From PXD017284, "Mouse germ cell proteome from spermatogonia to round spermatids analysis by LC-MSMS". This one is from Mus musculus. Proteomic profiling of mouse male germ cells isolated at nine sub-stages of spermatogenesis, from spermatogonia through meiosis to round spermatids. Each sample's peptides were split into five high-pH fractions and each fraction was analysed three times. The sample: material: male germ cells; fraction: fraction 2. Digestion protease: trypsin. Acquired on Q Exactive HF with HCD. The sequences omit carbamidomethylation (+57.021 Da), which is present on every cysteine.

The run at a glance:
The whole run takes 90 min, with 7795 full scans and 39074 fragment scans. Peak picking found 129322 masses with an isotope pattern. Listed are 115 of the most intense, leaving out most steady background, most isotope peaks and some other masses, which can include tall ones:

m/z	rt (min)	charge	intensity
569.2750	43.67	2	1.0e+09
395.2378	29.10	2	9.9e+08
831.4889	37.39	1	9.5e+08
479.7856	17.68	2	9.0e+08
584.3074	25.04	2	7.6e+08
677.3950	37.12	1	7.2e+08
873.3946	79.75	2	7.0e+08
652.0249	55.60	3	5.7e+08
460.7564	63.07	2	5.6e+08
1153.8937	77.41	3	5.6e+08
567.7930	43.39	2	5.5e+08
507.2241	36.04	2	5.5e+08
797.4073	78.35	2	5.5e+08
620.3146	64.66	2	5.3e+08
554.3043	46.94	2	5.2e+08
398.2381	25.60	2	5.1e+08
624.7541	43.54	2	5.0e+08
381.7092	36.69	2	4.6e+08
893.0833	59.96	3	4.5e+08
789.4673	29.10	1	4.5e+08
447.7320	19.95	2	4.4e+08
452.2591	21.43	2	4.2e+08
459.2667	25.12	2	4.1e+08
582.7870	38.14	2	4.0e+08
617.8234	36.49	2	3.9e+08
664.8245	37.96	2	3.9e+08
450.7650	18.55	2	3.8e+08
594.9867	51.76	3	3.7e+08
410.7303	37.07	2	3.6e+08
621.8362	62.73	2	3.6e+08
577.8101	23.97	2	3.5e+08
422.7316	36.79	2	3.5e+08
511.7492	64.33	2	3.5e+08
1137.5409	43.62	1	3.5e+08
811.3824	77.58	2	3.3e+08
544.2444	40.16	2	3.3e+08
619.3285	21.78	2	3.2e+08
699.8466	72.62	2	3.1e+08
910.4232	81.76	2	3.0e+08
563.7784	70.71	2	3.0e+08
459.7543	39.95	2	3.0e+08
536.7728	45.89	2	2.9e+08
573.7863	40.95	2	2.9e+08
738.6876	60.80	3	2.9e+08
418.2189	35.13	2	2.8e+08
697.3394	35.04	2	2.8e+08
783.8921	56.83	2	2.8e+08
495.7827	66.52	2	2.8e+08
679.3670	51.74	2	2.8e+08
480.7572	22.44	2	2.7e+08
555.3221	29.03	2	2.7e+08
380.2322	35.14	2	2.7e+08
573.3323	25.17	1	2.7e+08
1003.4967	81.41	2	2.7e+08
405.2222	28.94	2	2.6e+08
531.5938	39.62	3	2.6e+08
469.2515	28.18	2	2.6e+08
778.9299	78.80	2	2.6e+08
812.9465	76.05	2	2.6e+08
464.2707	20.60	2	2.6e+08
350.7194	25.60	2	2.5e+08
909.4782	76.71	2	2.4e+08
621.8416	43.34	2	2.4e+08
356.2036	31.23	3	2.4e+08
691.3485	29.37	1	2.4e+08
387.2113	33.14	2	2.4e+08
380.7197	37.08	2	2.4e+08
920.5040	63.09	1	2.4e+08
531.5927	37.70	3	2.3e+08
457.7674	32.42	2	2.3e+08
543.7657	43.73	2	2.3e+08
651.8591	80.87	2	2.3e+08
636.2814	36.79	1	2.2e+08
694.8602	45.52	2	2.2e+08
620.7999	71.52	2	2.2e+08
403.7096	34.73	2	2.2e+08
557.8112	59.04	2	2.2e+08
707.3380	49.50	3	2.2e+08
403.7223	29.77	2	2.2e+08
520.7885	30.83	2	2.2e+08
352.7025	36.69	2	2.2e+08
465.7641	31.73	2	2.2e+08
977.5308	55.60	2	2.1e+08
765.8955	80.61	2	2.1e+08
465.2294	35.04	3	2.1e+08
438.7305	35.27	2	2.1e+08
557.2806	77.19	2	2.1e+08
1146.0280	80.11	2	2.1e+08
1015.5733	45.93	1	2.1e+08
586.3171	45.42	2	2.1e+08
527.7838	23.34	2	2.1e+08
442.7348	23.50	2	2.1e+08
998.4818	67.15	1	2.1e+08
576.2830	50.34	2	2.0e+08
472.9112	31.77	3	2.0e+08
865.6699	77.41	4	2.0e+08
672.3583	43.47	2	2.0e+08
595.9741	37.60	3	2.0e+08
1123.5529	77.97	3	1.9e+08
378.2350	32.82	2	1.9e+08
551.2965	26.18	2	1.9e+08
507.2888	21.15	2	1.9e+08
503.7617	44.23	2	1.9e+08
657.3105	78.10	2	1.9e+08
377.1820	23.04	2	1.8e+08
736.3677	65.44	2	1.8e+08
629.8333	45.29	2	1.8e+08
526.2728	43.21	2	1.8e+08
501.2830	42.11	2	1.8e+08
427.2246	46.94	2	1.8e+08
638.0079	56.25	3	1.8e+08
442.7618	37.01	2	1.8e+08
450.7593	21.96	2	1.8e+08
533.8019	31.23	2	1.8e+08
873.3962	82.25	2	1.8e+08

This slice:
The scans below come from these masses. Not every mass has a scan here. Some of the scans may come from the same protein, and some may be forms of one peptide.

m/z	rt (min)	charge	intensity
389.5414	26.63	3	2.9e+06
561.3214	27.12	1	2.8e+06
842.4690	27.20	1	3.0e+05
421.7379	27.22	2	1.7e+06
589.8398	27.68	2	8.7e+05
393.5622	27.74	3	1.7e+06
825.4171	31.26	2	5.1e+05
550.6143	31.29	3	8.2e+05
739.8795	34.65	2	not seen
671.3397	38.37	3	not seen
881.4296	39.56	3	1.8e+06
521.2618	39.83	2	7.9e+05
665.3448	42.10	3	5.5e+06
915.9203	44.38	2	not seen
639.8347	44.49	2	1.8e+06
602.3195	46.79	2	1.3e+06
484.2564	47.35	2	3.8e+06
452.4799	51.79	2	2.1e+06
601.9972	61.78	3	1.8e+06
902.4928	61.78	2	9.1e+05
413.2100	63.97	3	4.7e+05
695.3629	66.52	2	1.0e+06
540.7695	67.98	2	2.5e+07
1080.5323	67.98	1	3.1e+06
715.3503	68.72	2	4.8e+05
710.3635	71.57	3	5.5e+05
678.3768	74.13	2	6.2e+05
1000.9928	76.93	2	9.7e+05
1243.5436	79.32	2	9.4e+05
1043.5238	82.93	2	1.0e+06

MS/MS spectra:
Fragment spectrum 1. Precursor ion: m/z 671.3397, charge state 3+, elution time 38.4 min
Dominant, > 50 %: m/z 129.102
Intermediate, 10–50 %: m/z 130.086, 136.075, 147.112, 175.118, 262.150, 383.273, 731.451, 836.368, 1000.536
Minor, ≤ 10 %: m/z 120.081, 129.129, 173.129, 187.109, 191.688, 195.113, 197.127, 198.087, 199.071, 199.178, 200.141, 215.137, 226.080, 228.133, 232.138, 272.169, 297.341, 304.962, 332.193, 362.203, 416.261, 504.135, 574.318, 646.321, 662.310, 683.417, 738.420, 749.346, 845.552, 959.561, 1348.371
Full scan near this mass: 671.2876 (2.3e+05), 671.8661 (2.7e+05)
Sequence: LLRPPPGLDSESSGNESQK selected as M+1, probability 90%
Matched peaks:
y1-H2O	129.102
y1-NH3	130.086
y1	147.112
a2	199.178
y3	362.203
b3	383.273
y6	662.310
b7	731.451
y7	749.346
y8	836.368
b9	959.561

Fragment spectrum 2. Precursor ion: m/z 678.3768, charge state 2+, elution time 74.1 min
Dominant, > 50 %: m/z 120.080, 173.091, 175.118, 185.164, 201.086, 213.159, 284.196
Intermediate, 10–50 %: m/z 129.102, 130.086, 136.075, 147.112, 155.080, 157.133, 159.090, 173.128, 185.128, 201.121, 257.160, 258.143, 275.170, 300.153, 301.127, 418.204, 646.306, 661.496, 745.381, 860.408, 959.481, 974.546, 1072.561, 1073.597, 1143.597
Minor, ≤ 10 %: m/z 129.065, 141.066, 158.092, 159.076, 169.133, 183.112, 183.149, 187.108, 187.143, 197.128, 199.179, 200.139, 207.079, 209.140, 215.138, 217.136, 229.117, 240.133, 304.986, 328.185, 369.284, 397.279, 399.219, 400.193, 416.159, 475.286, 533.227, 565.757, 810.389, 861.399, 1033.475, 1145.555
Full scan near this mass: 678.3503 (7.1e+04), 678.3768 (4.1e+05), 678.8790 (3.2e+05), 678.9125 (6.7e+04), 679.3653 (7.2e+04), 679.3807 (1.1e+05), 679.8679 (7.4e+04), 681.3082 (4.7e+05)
Sequence: LVAIVDVIDQN[Deamidated]R, probability 95%
Matched peaks:
internal AI-CO	157.133
y1-NH3	158.092
y1	175.118
internal AI	185.128
a2	185.164
internal ID-CO	201.121
b2	213.159
internal ID	229.117
b3	284.196
internal IVD	328.185
a4	369.284
b4	397.279
y3-H2O	400.193
y3	418.204
y4	533.227
y6	745.381
y7	860.408
y8	959.481
y9	1072.561
y10	1143.597

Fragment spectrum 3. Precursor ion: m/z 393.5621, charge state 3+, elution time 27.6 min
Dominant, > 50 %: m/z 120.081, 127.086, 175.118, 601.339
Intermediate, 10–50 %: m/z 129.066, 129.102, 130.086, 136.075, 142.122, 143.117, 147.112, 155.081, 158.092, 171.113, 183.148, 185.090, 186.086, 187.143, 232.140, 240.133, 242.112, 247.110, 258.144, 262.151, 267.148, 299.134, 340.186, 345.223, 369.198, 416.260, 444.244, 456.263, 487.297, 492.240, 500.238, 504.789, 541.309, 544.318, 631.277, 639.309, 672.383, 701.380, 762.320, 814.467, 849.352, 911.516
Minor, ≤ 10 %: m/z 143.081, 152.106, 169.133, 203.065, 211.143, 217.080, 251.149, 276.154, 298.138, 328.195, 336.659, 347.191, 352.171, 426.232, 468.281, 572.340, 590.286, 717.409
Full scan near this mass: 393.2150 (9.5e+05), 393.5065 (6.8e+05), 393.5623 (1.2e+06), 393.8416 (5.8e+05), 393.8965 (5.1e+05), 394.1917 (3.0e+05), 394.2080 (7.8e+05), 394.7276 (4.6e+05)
Sequence: IGPPLEKPAEK, probability 99%
Matched peaks:
y1-H2O	129.102
y1-NH3	130.086
a2	143.117
y1	147.112
b2	171.113
y2-H2O	258.144
y2	276.154
y3	347.191
y4-H2O	426.232
y4	444.244
y8²⁺	456.263
y9²⁺	504.789
y5	572.340
y6	701.380
y7	814.467
y8	911.516

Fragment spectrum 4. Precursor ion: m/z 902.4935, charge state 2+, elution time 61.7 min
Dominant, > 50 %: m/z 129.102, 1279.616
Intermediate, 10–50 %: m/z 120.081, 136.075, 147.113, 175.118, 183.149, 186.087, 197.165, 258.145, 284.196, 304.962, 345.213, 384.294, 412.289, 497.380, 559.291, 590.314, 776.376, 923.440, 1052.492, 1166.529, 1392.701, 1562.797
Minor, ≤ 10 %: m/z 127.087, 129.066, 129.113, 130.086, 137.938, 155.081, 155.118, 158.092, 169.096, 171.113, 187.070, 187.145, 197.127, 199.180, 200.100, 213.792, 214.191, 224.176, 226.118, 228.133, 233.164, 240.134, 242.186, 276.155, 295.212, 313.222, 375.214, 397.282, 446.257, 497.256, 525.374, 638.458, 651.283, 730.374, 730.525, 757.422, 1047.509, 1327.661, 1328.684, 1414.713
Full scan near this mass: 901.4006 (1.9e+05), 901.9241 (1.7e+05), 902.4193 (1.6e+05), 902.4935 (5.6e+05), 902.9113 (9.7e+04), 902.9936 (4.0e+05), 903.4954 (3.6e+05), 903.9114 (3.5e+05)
Sequence: KIAVILNEFGEGSAVEK, probability 99%
Matched peaks:
F immonium	120.081
y1-H2O	129.102
y1-NH3	130.086
y1	147.113
internal AV	171.113
internal GE	187.070
a2	214.191
b2-H2O	224.176
internal LN	228.133
b2	242.186
y2-H2O	258.145
y2	276.155
internal IAV	284.196
b3-H2O	295.212
b3	313.222
a4	384.294
internal IAVI	397.282
b4	412.289
y4	446.257
a5	497.380
b5	525.374
y6	590.314
b6	638.458
y8	776.376
y9	923.440
y10	1052.492
y11	1166.529
y12	1279.616
y13	1392.701
y15	1562.797

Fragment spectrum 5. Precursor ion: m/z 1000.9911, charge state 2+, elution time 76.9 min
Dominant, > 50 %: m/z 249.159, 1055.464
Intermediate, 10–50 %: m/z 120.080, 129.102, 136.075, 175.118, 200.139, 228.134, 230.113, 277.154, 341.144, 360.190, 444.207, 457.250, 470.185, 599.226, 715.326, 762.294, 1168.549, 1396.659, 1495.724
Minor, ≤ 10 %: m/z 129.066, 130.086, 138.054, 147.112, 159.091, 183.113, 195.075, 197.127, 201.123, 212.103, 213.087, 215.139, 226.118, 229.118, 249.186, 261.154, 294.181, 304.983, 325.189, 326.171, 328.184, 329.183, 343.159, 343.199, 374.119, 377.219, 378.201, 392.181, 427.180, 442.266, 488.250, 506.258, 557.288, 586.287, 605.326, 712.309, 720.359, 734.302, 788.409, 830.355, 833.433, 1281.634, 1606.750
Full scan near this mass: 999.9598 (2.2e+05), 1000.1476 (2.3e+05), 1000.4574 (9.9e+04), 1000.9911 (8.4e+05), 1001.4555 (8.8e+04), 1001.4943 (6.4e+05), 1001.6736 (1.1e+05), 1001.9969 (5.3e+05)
Sequence: YLTQVDILPQDEEYFK, probability 99%
Matched peaks:
F immonium	120.080
y1-H2O	129.102
y1-NH3	130.086
Y immonium	136.075
y1	147.112
internal LT-H2O	197.127
internal QV-CO	200.139
internal DI-CO	201.123
internal TQ-H2O	212.103
internal LT	215.139
internal PQ	226.118
internal QV	228.134
internal DI	229.118
internal TQ	230.113
a2	249.159
b2	277.154
y2	294.181
internal LTQ-H2O	325.189
internal VDI	328.184
internal TQV	329.183
internal PQD	341.144
internal QVD	343.159
internal LTQ	343.199
b3-H2O	360.190
internal DEE	374.119
b3	378.201
internal LTQV	442.266
internal TQVD	444.207
y3	457.250
internal PQDE	470.185
b4-H2O	488.250
b4	506.258
y4	586.287
internal PQDEE	599.226
b5	605.326
y5	715.326
b6	720.359
internal PQDEEY	762.294
y6	830.355
b7	833.433
y8	1055.464
y9	1168.549
y10	1281.634
y11	1396.659
y12	1495.724
y13-NH3	1606.750

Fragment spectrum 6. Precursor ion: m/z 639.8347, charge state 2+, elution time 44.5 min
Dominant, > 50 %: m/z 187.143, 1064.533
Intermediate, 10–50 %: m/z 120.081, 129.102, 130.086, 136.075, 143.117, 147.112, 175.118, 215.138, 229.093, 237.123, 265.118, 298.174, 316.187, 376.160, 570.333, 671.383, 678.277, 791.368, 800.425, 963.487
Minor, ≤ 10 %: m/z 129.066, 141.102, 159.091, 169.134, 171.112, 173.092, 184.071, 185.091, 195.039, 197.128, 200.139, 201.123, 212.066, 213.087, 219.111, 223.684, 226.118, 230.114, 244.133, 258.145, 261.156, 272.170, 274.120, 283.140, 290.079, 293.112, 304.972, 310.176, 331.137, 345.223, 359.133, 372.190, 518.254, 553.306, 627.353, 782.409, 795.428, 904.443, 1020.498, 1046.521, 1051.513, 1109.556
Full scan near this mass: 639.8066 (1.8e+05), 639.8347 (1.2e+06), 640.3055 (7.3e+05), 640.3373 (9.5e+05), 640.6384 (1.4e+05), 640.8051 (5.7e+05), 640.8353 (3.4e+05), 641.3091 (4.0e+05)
Sequence: TLTYETPQGLR, probability 99%
Matched peaks:
Y immonium	136.075
internal GL-CO	143.117
internal GL	171.112
y1	175.118
a2	187.143
b2-H2O	197.128
b2	215.138
internal PQ	226.118
internal TY-CO	237.123
internal TY	265.118
internal PQG	283.140
internal YE	293.112
b3-H2O	298.174
b3	316.187
y3	345.223
y5-NH3	553.306
y5	570.333
y6	671.383
y7-H2O	782.409
y7	800.425
y8	963.487
y9-H2O	1046.521
y9	1064.533

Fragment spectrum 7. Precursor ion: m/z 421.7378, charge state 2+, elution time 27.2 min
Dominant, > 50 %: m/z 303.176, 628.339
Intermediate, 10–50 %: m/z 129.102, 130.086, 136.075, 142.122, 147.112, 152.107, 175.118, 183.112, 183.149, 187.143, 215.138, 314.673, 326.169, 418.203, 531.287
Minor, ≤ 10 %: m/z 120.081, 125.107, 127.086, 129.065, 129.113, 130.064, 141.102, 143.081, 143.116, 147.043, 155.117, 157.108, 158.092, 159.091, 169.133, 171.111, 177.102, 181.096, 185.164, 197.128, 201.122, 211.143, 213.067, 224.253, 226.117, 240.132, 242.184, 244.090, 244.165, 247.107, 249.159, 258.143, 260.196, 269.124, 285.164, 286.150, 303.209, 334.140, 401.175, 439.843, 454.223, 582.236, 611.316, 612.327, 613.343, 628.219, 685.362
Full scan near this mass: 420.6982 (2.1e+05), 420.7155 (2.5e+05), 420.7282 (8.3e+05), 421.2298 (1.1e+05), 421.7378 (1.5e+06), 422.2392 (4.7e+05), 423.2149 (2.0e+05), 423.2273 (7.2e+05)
Sequence: LTPLDQR, probability 99%
Matched peaks:
R immonium	129.113
y1-H2O	157.108
y1-NH3	158.092
y1	175.118
internal PL-CO	183.149
a2	187.143
b2-H2O	197.128
internal PL	211.143
b2	215.138
internal DQ	244.090
y2-H2O	285.164
y2-NH3	286.150
y2	303.176
y5²⁺	314.673
internal PLD	326.169
y3-NH3	401.175
y3	418.203
y4	531.287
y5-NH3	611.316
y5	628.339

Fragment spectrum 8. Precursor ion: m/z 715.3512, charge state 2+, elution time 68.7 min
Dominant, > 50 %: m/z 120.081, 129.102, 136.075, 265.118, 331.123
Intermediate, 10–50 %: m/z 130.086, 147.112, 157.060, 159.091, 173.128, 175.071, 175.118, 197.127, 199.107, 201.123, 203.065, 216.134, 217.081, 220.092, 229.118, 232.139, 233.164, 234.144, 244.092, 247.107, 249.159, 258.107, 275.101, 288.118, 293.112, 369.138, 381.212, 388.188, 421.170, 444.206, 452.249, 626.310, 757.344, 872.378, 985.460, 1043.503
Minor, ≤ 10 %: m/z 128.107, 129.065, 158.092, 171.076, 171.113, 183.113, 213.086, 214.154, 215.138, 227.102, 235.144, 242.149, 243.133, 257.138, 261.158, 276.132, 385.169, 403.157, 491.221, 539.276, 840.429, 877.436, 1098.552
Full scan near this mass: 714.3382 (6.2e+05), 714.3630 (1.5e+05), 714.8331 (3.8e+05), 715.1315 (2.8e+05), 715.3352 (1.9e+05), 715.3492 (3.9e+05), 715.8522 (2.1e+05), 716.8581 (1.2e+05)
Sequence: no peptide assigned
Part of the spectrum fits: SDQLLDMSSAFSK, 2+, precursor 714.83. Ions: y1 147.112, b2 203.065, y2 234.144, b3 331.123, y3 381.212, b4 444.206, y4 452.249, y6 626.310, y8 872.378, y9 985.460, y10 1098.552

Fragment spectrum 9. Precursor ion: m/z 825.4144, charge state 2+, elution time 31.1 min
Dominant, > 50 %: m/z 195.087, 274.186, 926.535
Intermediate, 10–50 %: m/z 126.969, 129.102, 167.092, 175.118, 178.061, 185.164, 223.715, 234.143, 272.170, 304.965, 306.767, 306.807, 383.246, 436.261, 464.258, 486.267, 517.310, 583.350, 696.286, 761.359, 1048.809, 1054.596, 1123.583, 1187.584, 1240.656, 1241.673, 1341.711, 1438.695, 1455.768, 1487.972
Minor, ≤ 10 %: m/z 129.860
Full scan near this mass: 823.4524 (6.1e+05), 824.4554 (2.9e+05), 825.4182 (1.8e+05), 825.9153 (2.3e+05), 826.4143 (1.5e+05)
Sequence: GHNTGEQPAQLGLATR, probability 90%
Matched peaks:
a2	167.092
y1	175.118
b2	195.087
y5	517.310
y9	926.535
y10	1054.596
y12	1240.656
y13	1341.711
y14	1455.768

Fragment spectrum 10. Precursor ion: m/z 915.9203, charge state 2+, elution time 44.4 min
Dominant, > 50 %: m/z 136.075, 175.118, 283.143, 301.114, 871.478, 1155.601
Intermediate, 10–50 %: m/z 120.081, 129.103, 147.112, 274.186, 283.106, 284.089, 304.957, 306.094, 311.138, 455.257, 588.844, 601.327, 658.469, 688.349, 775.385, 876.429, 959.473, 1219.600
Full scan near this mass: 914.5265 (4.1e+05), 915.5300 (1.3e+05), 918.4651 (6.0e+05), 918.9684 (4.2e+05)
Sequence: YFQGDPVM[Oxidation]TSSPTEVR selected as M+1, probability 98%
Matched peaks:
F immonium	120.081
Y immonium	136.075
y1	175.118
y2	274.186
a2	283.143
internal QGD	301.114
b2	311.138
y5	601.327
y6	688.349
y7	775.385
y8	876.429
y9-CH4SO	959.473
y11-CH4SO	1155.601
y11	1219.600

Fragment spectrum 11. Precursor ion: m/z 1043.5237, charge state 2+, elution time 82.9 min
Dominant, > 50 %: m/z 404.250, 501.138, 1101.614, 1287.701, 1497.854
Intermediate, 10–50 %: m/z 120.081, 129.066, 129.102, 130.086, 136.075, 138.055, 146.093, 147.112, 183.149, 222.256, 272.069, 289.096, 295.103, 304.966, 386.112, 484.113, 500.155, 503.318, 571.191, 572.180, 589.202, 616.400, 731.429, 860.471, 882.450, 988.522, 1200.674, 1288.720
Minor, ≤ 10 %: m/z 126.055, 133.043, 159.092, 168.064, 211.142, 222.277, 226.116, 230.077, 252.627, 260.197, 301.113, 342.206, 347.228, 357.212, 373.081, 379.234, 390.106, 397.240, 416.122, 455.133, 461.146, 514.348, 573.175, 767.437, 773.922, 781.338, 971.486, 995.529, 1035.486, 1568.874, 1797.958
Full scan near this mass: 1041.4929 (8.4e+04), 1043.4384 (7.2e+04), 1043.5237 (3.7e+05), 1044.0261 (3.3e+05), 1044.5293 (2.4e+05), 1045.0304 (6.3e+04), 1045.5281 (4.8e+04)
Sequence: QCNDAPISVLQEDIVGSLK, probability 99%
Matched peaks:
y1-H2O	129.102
y1-NH3	130.086
C(cam) immonium	133.043
y1	147.112
internal PI-CO	183.149
internal PI	211.142
internal ND	230.077
y2	260.197
b2-NH3	272.069
b2	289.096
internal NDA	301.113
y3	347.228
internal IVGS	357.212
b3-NH3	386.112
internal CND	390.106
y4	404.250
internal CNDA	461.146
b4-H2O	500.155
b4-NH3	501.138
y5	503.318
b5-H2O	571.191
b5-NH3	572.180
b5	589.202
y6	616.400
y7	731.429
y8	860.471
y9	988.522
y10	1101.614
y11	1200.674
y14	1497.854
y15	1568.874
y17	1797.958

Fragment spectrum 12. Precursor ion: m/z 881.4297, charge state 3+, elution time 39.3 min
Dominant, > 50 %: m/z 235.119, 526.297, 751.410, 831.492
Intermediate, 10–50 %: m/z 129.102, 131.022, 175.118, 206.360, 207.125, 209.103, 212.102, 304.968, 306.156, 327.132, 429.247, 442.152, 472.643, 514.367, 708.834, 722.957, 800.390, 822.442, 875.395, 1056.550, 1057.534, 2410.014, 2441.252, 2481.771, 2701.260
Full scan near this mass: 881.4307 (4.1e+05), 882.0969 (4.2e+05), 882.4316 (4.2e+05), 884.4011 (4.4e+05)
Sequence: PNDDTFGKPSTPTEVPHAPGAPPQGK, probability 90%
Matched peaks:
y1-H2O	129.102
internal PH-CO	207.125
internal HA	209.103
b2	212.102
internal PH	235.119
internal PHA	306.156
b3	327.132
y4	429.247
b4	442.152
y5	526.297
y8	751.410
y9	822.442
b8	875.395
y11	1056.550

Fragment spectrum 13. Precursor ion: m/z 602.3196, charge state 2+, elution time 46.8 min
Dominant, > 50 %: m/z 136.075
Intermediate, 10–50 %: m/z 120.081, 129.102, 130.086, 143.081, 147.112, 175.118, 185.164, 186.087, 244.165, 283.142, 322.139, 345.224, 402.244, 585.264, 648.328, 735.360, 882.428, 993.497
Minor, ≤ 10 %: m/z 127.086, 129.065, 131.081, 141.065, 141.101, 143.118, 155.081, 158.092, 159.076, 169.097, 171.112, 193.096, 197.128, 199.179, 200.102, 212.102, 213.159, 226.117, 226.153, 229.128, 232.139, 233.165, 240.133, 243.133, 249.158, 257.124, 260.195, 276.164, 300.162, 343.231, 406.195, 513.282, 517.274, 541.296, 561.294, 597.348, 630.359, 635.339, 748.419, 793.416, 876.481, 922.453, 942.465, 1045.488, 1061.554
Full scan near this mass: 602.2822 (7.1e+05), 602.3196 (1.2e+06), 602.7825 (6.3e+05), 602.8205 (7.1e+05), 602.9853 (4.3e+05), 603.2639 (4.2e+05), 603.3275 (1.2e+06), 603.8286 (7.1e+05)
Sequence: AAGGAGALEYVPK, probability 99%
Matched peaks:
y1-H2O	129.102
y1-NH3	130.086
Y immonium	136.075
b2	143.081
y1	147.112
internal AGG	186.087
b3	200.102
y2-H2O	226.153
a4	229.128
y2	244.165
b4	257.124
y3	343.231
internal LEY	406.195
y5	635.339
y6	748.419
y8	876.481
b11-H2O	942.465
y11	1061.554
Probably co-isolated: TGYFSSTDLGR, 2+, precursor 602.28. Ions: b2 159.076, y1 175.118, y2 232.139, b3 322.139, y3 345.224, y5 561.294, y6 648.328, y7 735.360, y8 882.428, y9 1045.488

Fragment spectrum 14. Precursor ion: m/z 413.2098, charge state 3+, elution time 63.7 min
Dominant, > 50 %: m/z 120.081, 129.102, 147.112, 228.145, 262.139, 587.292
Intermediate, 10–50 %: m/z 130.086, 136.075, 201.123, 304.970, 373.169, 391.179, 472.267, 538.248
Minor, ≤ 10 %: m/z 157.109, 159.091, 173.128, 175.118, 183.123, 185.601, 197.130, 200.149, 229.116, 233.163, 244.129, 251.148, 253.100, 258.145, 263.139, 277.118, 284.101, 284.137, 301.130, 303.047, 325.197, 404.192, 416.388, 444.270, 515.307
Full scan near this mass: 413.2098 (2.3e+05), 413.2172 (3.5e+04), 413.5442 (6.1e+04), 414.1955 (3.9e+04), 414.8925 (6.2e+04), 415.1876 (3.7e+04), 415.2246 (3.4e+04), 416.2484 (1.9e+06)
Sequence: RAPFDLFEN[Deamidated]K, probability 99%
Matched peaks:
F immonium	120.081
y1-H2O	129.102
y1-NH3	130.086
y1	147.112
a2	200.149
internal DL-CO	201.123
b2	228.145
internal DL	229.116
y2-H2O	244.129
y2	262.139
internal FE	277.118
b3	325.197
y3-H2O	373.169
y3	391.179
a4	444.270
b4	472.267
y4	538.248
b5	587.292

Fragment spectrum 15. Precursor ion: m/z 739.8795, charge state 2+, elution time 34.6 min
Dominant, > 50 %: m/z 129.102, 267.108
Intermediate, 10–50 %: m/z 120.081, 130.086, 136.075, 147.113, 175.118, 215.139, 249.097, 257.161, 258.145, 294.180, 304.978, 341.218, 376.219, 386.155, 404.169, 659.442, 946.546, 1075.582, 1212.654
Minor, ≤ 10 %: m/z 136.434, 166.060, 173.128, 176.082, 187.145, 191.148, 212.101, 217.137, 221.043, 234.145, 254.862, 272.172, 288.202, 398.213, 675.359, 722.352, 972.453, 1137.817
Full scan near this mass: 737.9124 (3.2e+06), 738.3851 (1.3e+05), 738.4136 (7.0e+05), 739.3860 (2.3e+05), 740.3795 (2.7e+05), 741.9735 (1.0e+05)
Sequence: EHHESIVASLTQK, probability 99%
Matched peaks:
y1-H2O	129.102
y1-NH3	130.086
y1	147.113
internal LT-CO	187.145
internal LT	215.139
b2-H2O	249.097
y2-H2O	257.161
y2-NH3	258.145
b2	267.108
y3	376.219
b3-H2O	386.155
b3	404.169
y12²⁺	675.359
y9	946.546
b9-H2O	972.453
y10	1075.582
y11	1212.654

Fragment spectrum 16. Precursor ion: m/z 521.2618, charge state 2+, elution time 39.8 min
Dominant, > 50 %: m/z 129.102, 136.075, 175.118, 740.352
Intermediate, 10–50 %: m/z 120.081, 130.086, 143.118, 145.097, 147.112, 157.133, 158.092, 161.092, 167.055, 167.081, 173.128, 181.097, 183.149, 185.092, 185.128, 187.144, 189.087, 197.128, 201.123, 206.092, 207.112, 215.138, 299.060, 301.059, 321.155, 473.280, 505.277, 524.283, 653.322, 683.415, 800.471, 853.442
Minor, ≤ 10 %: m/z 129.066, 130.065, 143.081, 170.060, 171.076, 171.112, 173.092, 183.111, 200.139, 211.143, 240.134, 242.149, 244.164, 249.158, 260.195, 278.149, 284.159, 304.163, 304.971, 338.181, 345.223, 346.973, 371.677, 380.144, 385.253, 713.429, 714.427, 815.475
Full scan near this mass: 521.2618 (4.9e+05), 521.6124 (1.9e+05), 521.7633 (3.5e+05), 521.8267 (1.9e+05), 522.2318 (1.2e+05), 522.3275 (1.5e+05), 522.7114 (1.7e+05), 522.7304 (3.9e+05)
Sequence: TSLSEYVSR, probability 99%
Matched peaks:
Y immonium	136.075
y1-NH3	158.092
a2	161.092
b2-H2O	171.076
y1	175.118
b2	189.087
b3-H2O	284.159
internal SEY	380.144
y4	524.283
y5	653.322
y6	740.352
y7	853.442

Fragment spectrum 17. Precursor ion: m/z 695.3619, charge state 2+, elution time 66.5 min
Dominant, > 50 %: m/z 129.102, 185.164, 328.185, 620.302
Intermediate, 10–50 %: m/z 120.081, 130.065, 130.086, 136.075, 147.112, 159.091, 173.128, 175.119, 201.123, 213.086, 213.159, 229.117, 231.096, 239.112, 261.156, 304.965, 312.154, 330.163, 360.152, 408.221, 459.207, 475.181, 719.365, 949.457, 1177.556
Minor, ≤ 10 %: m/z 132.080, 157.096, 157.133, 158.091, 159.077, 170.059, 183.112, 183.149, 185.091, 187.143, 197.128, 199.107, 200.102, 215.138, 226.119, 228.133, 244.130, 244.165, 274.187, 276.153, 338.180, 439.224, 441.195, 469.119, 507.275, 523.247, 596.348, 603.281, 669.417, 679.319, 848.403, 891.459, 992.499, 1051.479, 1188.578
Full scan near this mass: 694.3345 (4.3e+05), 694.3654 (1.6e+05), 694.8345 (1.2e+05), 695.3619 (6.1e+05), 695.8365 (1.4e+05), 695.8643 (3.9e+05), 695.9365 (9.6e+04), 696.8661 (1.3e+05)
Sequence: LVDITEVPDFNK, probability 99%
Matched peaks:
F immonium	120.081
y1-H2O	129.102
y1-NH3	130.086
y1	147.112
internal PD-CO	185.091
a2	185.164
internal IT-CO	187.143
internal VP	197.128
internal DI-CO	201.123
internal PD	213.086
b2	213.159
internal IT	215.138
internal DI	229.117
internal TE	231.096
y2-NH3	244.130
y2	261.156
internal VPD	312.154
b3	328.185
internal DIT	330.163
internal PDF	360.152
y3	408.221
internal EVPD	441.195
internal DITE	459.207
y4	523.247
y5-NH3	603.281
y5	620.302
y6	719.365
y7	848.403
y8	949.457
y10	1177.556

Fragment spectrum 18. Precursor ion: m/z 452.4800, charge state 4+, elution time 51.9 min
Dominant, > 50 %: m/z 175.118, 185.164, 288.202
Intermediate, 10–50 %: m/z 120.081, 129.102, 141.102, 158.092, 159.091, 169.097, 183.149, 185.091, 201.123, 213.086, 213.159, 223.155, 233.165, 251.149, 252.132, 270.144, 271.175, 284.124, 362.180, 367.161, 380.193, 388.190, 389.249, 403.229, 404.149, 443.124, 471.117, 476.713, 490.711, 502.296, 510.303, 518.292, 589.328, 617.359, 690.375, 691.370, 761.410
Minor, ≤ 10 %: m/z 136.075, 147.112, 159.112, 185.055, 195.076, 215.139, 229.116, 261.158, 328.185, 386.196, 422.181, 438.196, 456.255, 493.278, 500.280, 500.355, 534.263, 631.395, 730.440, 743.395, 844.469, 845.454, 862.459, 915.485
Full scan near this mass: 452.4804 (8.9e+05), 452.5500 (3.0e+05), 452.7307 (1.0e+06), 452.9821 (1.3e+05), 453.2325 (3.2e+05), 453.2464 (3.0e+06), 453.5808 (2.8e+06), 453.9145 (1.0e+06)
Sequence: HLEINPDHPIVETLR, carrying an aluminium ion in place of three protons (+23.958 Da) at an undetermined site, probability 90%
Matched peaks:
y1-NH3	158.092
y1	175.118
a2	223.155
b2	251.149
y2-NH3	271.175
y2	288.202
y3	389.249
b3	404.149
b7²⁺	422.181
b8²⁺	490.711
y4-H2O	500.280
y4	518.292
y5	617.359
y6	730.440

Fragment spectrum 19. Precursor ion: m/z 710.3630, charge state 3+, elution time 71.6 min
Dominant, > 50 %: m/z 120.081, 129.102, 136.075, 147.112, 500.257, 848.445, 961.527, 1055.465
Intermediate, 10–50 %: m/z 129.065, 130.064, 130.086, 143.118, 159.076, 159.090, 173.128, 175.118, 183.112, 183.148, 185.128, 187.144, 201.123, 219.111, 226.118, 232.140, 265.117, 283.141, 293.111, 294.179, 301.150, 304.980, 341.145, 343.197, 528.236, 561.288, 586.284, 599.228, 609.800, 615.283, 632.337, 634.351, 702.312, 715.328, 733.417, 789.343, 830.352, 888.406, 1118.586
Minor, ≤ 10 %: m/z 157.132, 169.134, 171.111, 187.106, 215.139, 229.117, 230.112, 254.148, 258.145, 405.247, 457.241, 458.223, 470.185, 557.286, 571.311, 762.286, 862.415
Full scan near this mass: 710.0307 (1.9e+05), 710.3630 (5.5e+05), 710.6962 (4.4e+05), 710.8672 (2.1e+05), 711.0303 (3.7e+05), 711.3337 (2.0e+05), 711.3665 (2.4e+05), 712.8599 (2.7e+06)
Relative to scan 5, this peptide measures about 128.10 Da heavier. The peaks in common include scan 5's y1, y2, y3, y4, y5, y6 and y8. Shifted by that mass: scan 5's b2 to 405.247 (b3 here), b4 to 634.351 (b5 here), b5 to 733.417 (b6 here), b6 to 848.445 (b7 here), b7 to 961.527 (b8 here).
Sequence: KYLTQVDILPQDEEYFK, probability 99%
Matched peaks:
F immonium	120.081
y1-H2O	129.102
y1-NH3	130.086
Y immonium	136.075
y1	147.112
internal LT-CO	187.144
internal DI-CO	201.123
internal LT	215.139
internal PQ	226.118
internal DI	229.117
internal TQ	230.112
internal EY-CO	265.117
internal EY	293.111
y2	294.179
internal PQD	341.145
internal LTQ	343.197
b3	405.247
y3	457.241
internal PQDE	470.185
y8²⁺	528.236
y4	586.284
internal PQDEE	599.228
b5	634.351
y5	715.328
b6	733.417
internal PQDEEY	762.286
y6	830.352
b7	848.445
b8	961.527
y8	1055.465

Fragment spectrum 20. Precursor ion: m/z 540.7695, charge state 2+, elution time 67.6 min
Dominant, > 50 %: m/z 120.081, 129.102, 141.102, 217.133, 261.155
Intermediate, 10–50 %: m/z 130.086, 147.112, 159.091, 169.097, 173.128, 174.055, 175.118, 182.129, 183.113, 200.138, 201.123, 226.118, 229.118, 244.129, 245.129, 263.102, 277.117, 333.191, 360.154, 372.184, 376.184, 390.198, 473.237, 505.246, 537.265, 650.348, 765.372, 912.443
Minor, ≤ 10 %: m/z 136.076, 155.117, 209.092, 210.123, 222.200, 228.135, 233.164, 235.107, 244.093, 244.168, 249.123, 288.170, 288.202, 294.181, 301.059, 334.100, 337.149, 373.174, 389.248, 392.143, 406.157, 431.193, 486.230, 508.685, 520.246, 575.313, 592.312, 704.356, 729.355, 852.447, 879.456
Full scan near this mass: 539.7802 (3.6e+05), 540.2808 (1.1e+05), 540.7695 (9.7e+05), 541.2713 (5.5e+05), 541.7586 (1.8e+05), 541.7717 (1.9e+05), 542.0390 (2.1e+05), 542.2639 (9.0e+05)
Sequence: APFDLFENK, probability 99%
Matched peaks:
F immonium	120.081
y1-H2O	129.102
y1-NH3	130.086
a2	141.102
y1	147.112
b2	169.097
internal DL-CO	201.123
internal PF-CO	217.133
internal DL	229.118
internal FD-CO	235.107
internal EN	244.093
y2-NH3	244.129
internal PF	245.129
internal FE-CO	249.123
y2	261.155
internal FD	263.102
internal FE	277.117
a3	288.170
internal PFD	360.154
y3-H2O	372.184
y3-NH3	373.174
internal FDL	376.184
y3	390.198
b4	431.193
internal PFDL	473.237
y8²⁺	505.246
y4	537.265
y5	650.348
y6	765.372
y7	912.443

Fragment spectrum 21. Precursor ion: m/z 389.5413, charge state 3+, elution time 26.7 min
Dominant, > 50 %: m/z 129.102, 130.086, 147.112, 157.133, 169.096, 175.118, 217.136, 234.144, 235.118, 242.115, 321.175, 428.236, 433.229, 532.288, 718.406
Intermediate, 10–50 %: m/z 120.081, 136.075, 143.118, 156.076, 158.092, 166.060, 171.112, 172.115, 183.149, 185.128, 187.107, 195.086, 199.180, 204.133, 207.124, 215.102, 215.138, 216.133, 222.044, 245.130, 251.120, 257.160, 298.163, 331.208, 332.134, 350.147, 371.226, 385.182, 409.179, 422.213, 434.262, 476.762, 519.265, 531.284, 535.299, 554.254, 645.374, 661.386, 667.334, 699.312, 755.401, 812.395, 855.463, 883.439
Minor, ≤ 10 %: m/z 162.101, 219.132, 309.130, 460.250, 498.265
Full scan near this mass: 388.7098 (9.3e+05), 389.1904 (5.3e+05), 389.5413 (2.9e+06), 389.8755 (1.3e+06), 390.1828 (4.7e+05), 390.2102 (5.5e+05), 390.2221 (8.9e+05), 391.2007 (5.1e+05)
Sequence: VDPHGGGLLSSK, probability 99%
Matched peaks:
y1-H2O	129.102
y1-NH3	130.086
y1	147.112
a2	187.107
b2	215.102
y2-H2O	216.133
y2	234.144
internal HGGG	309.130
y3	321.175
internal DPH	350.147
internal GLLS	371.226
y9²⁺	428.236
y4	434.262
y10²⁺	476.762
internal PHGGGL	519.265
y7	661.386
y8	718.406
y9	855.463

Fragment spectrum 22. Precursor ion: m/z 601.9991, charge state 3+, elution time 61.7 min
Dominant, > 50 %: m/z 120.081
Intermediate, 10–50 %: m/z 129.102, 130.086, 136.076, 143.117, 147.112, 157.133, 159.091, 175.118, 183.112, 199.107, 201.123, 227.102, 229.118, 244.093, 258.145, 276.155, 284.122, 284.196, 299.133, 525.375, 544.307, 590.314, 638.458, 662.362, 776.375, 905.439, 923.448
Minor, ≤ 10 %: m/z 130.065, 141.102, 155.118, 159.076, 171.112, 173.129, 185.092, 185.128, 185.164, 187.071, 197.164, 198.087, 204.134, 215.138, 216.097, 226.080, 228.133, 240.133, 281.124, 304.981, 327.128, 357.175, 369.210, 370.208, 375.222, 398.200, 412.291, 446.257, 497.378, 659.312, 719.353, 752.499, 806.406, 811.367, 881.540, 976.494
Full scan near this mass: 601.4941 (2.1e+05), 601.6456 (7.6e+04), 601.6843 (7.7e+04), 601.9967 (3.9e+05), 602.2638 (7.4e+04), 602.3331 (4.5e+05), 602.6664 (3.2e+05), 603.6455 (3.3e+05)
Same neutral mass as scan 4, at another charge and at about the same time. Shared peaks include scan 4's b5, b6, y1, y2, y4, y6, y8 and y9.
Sequence: KIAVILNEFGEGSAVEK, probability 99%
Matched peaks:
F immonium	120.081
y1-H2O	129.102
y1-NH3	130.086
y1	147.112
internal GSA-H2O	198.087
internal GSA	216.097
internal GEG-H2O	226.080
internal GEG	244.093
y2-H2O	258.145
y2	276.155
internal IAV	284.196
internal LNE	357.175
y3	375.222
b4	412.291
y4	446.257
a5	497.378
b5	525.375
y6	590.314
b6	638.458
y7	719.353
b7	752.499
y8	776.375
b8	881.540
y9-H2O	905.439
y9	923.448

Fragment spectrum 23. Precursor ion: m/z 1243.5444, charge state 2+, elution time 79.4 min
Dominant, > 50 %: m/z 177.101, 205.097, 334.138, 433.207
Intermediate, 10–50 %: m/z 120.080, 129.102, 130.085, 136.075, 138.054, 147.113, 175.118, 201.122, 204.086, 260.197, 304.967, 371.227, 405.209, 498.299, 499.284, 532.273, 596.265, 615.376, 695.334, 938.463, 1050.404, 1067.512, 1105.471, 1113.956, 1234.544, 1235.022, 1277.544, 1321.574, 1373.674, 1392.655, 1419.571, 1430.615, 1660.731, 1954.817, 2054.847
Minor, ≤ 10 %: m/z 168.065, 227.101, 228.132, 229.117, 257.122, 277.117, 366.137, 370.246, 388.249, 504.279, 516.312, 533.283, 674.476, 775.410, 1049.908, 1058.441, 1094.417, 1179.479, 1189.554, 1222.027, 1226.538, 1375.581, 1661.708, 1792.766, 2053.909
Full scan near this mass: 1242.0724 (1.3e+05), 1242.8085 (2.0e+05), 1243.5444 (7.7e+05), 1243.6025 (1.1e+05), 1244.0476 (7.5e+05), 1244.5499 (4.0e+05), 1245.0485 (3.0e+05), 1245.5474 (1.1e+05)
Sequence: GFEVVYMTEPIDEYCVQQLK with a calcium ion in place of two protons (+37.947 Da) (unlocalised), probability 90%
Matched peaks:
F immonium	120.080
y1-H2O	129.102
y1-NH3	130.085
Y immonium	136.075
y1	147.113
a2	177.101
internal EV-CO	201.122
b2	205.097
internal VQ	228.132
internal EV	229.117
internal QQ	257.122
y2	260.197
internal FE	277.117
b3	334.138
y3-H2O	370.246
y3-NH3	371.227
y3	388.249
a4	405.209
b4	433.207
y4-H2O	498.299
y4-NH3	499.284
a5	504.279
y4	516.312
b5	532.273
y5	615.376
b6	695.334
y6	775.410
y7	938.463
y8	1067.512
b9	1094.417
precursor-H2O²⁺	1234.544
precursor-NH3²⁺	1235.022
y11	1392.655
b12	1419.571
y13	1660.731
y15	1954.817
y16	2053.909

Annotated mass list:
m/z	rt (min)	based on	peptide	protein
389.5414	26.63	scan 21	VDPHGGGLLSSK	Nipbl
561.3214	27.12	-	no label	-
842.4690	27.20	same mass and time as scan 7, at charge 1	LTPLDQR	Rnf216
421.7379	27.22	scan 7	LTPLDQR	Rnf216
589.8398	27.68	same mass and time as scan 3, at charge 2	IGPPLEKPAEK	Rnf216
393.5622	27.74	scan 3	IGPPLEKPAEK	Rnf216
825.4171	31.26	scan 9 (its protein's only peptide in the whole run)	GHNTGEQPAQLGLATR	Lpin1 (rests on one peptide)
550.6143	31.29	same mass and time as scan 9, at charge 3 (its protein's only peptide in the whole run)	GHNTGEQPAQLGLATR	Lpin1 (rests on one peptide)
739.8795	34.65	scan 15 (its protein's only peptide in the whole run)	EHHESIVASLTQK	Cep152 (rests on one peptide)
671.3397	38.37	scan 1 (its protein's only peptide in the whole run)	LLRPPPGLDSESSGNESQK selected as M+1	Nbeal2 (rests on one peptide)
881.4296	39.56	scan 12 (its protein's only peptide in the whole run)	PNDDTFGKPSTPTEVPHAPGAPPQGK	Dmrt1 (rests on one peptide)
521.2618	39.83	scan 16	TSLSEYVSR	Hsp90ab1
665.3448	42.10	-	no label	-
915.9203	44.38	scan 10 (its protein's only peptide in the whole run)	YFQGDPVM[Oxidation]TSSPTEVR selected as M+1	Predicted gene 45194 (A0A140LJG2) (rests on one peptide)
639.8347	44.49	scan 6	TLTYETPQGLR	Hjurp
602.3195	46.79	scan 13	AAGGAGALEYVPK	Rexo1
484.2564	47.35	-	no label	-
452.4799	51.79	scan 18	HLEINPDHPIVETLR and an aluminium ion in place of three protons (+23.958 Da), position not fixed by the fragments	Hsp90ab1
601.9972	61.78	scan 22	KIAVILNEFGEGSAVEK	Zng1
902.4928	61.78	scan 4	KIAVILNEFGEGSAVEK	Zng1
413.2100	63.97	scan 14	RAPFDLFEN[Deamidated]K	Hsp90ab1
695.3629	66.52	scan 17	LVDITEVPDFNK	Txnl4a
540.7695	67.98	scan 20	APFDLFENK	Hsp90ab1
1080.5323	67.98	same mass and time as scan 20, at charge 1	APFDLFENK	Hsp90ab1
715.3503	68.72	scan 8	no label	-
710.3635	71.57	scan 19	KYLTQVDILPQDEEYFK	Hjurp
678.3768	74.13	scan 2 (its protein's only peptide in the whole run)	LVAIVDVIDQN[Deamidated]R	Rpl14 (rests on one peptide)
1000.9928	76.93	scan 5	YLTQVDILPQDEEYFK	Hjurp
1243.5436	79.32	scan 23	GFEVVYMTEPIDEYCVQQLK + a calcium ion in place of two protons (+37.947 Da) (site open)	Hsp90ab1
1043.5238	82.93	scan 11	QCNDAPISVLQEDIVGSLK	Nipbl

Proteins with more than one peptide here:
- Scans 3 and 7: 2 peptides of E3 ubiquitin-protein ligase RNF216 (Rnf216, P58283). These scans cover residues 351-357 and 755-765 of its 853 residues.
- Scans 5, 6 and 19: 3 peptides of Holliday junction recognition protein (Hjurp, Q6PG16). These scans cover residues 47-57 and 133-149 of its 667 residues.
- Scans 11 and 21: 2 peptides of Nipped-B-like protein (Nipbl, Q6KCD5). These scans cover residues 572-590 and 1352-1363 of its 2798 residues.
- Scans 14, 16, 18, 20 and 23: 5 peptides of Heat shock protein HSP 90-beta (Hsp90ab1, P11499). These scans cover residues 338-347, 467-475, 507-526 and 625-639 of its 724 residues.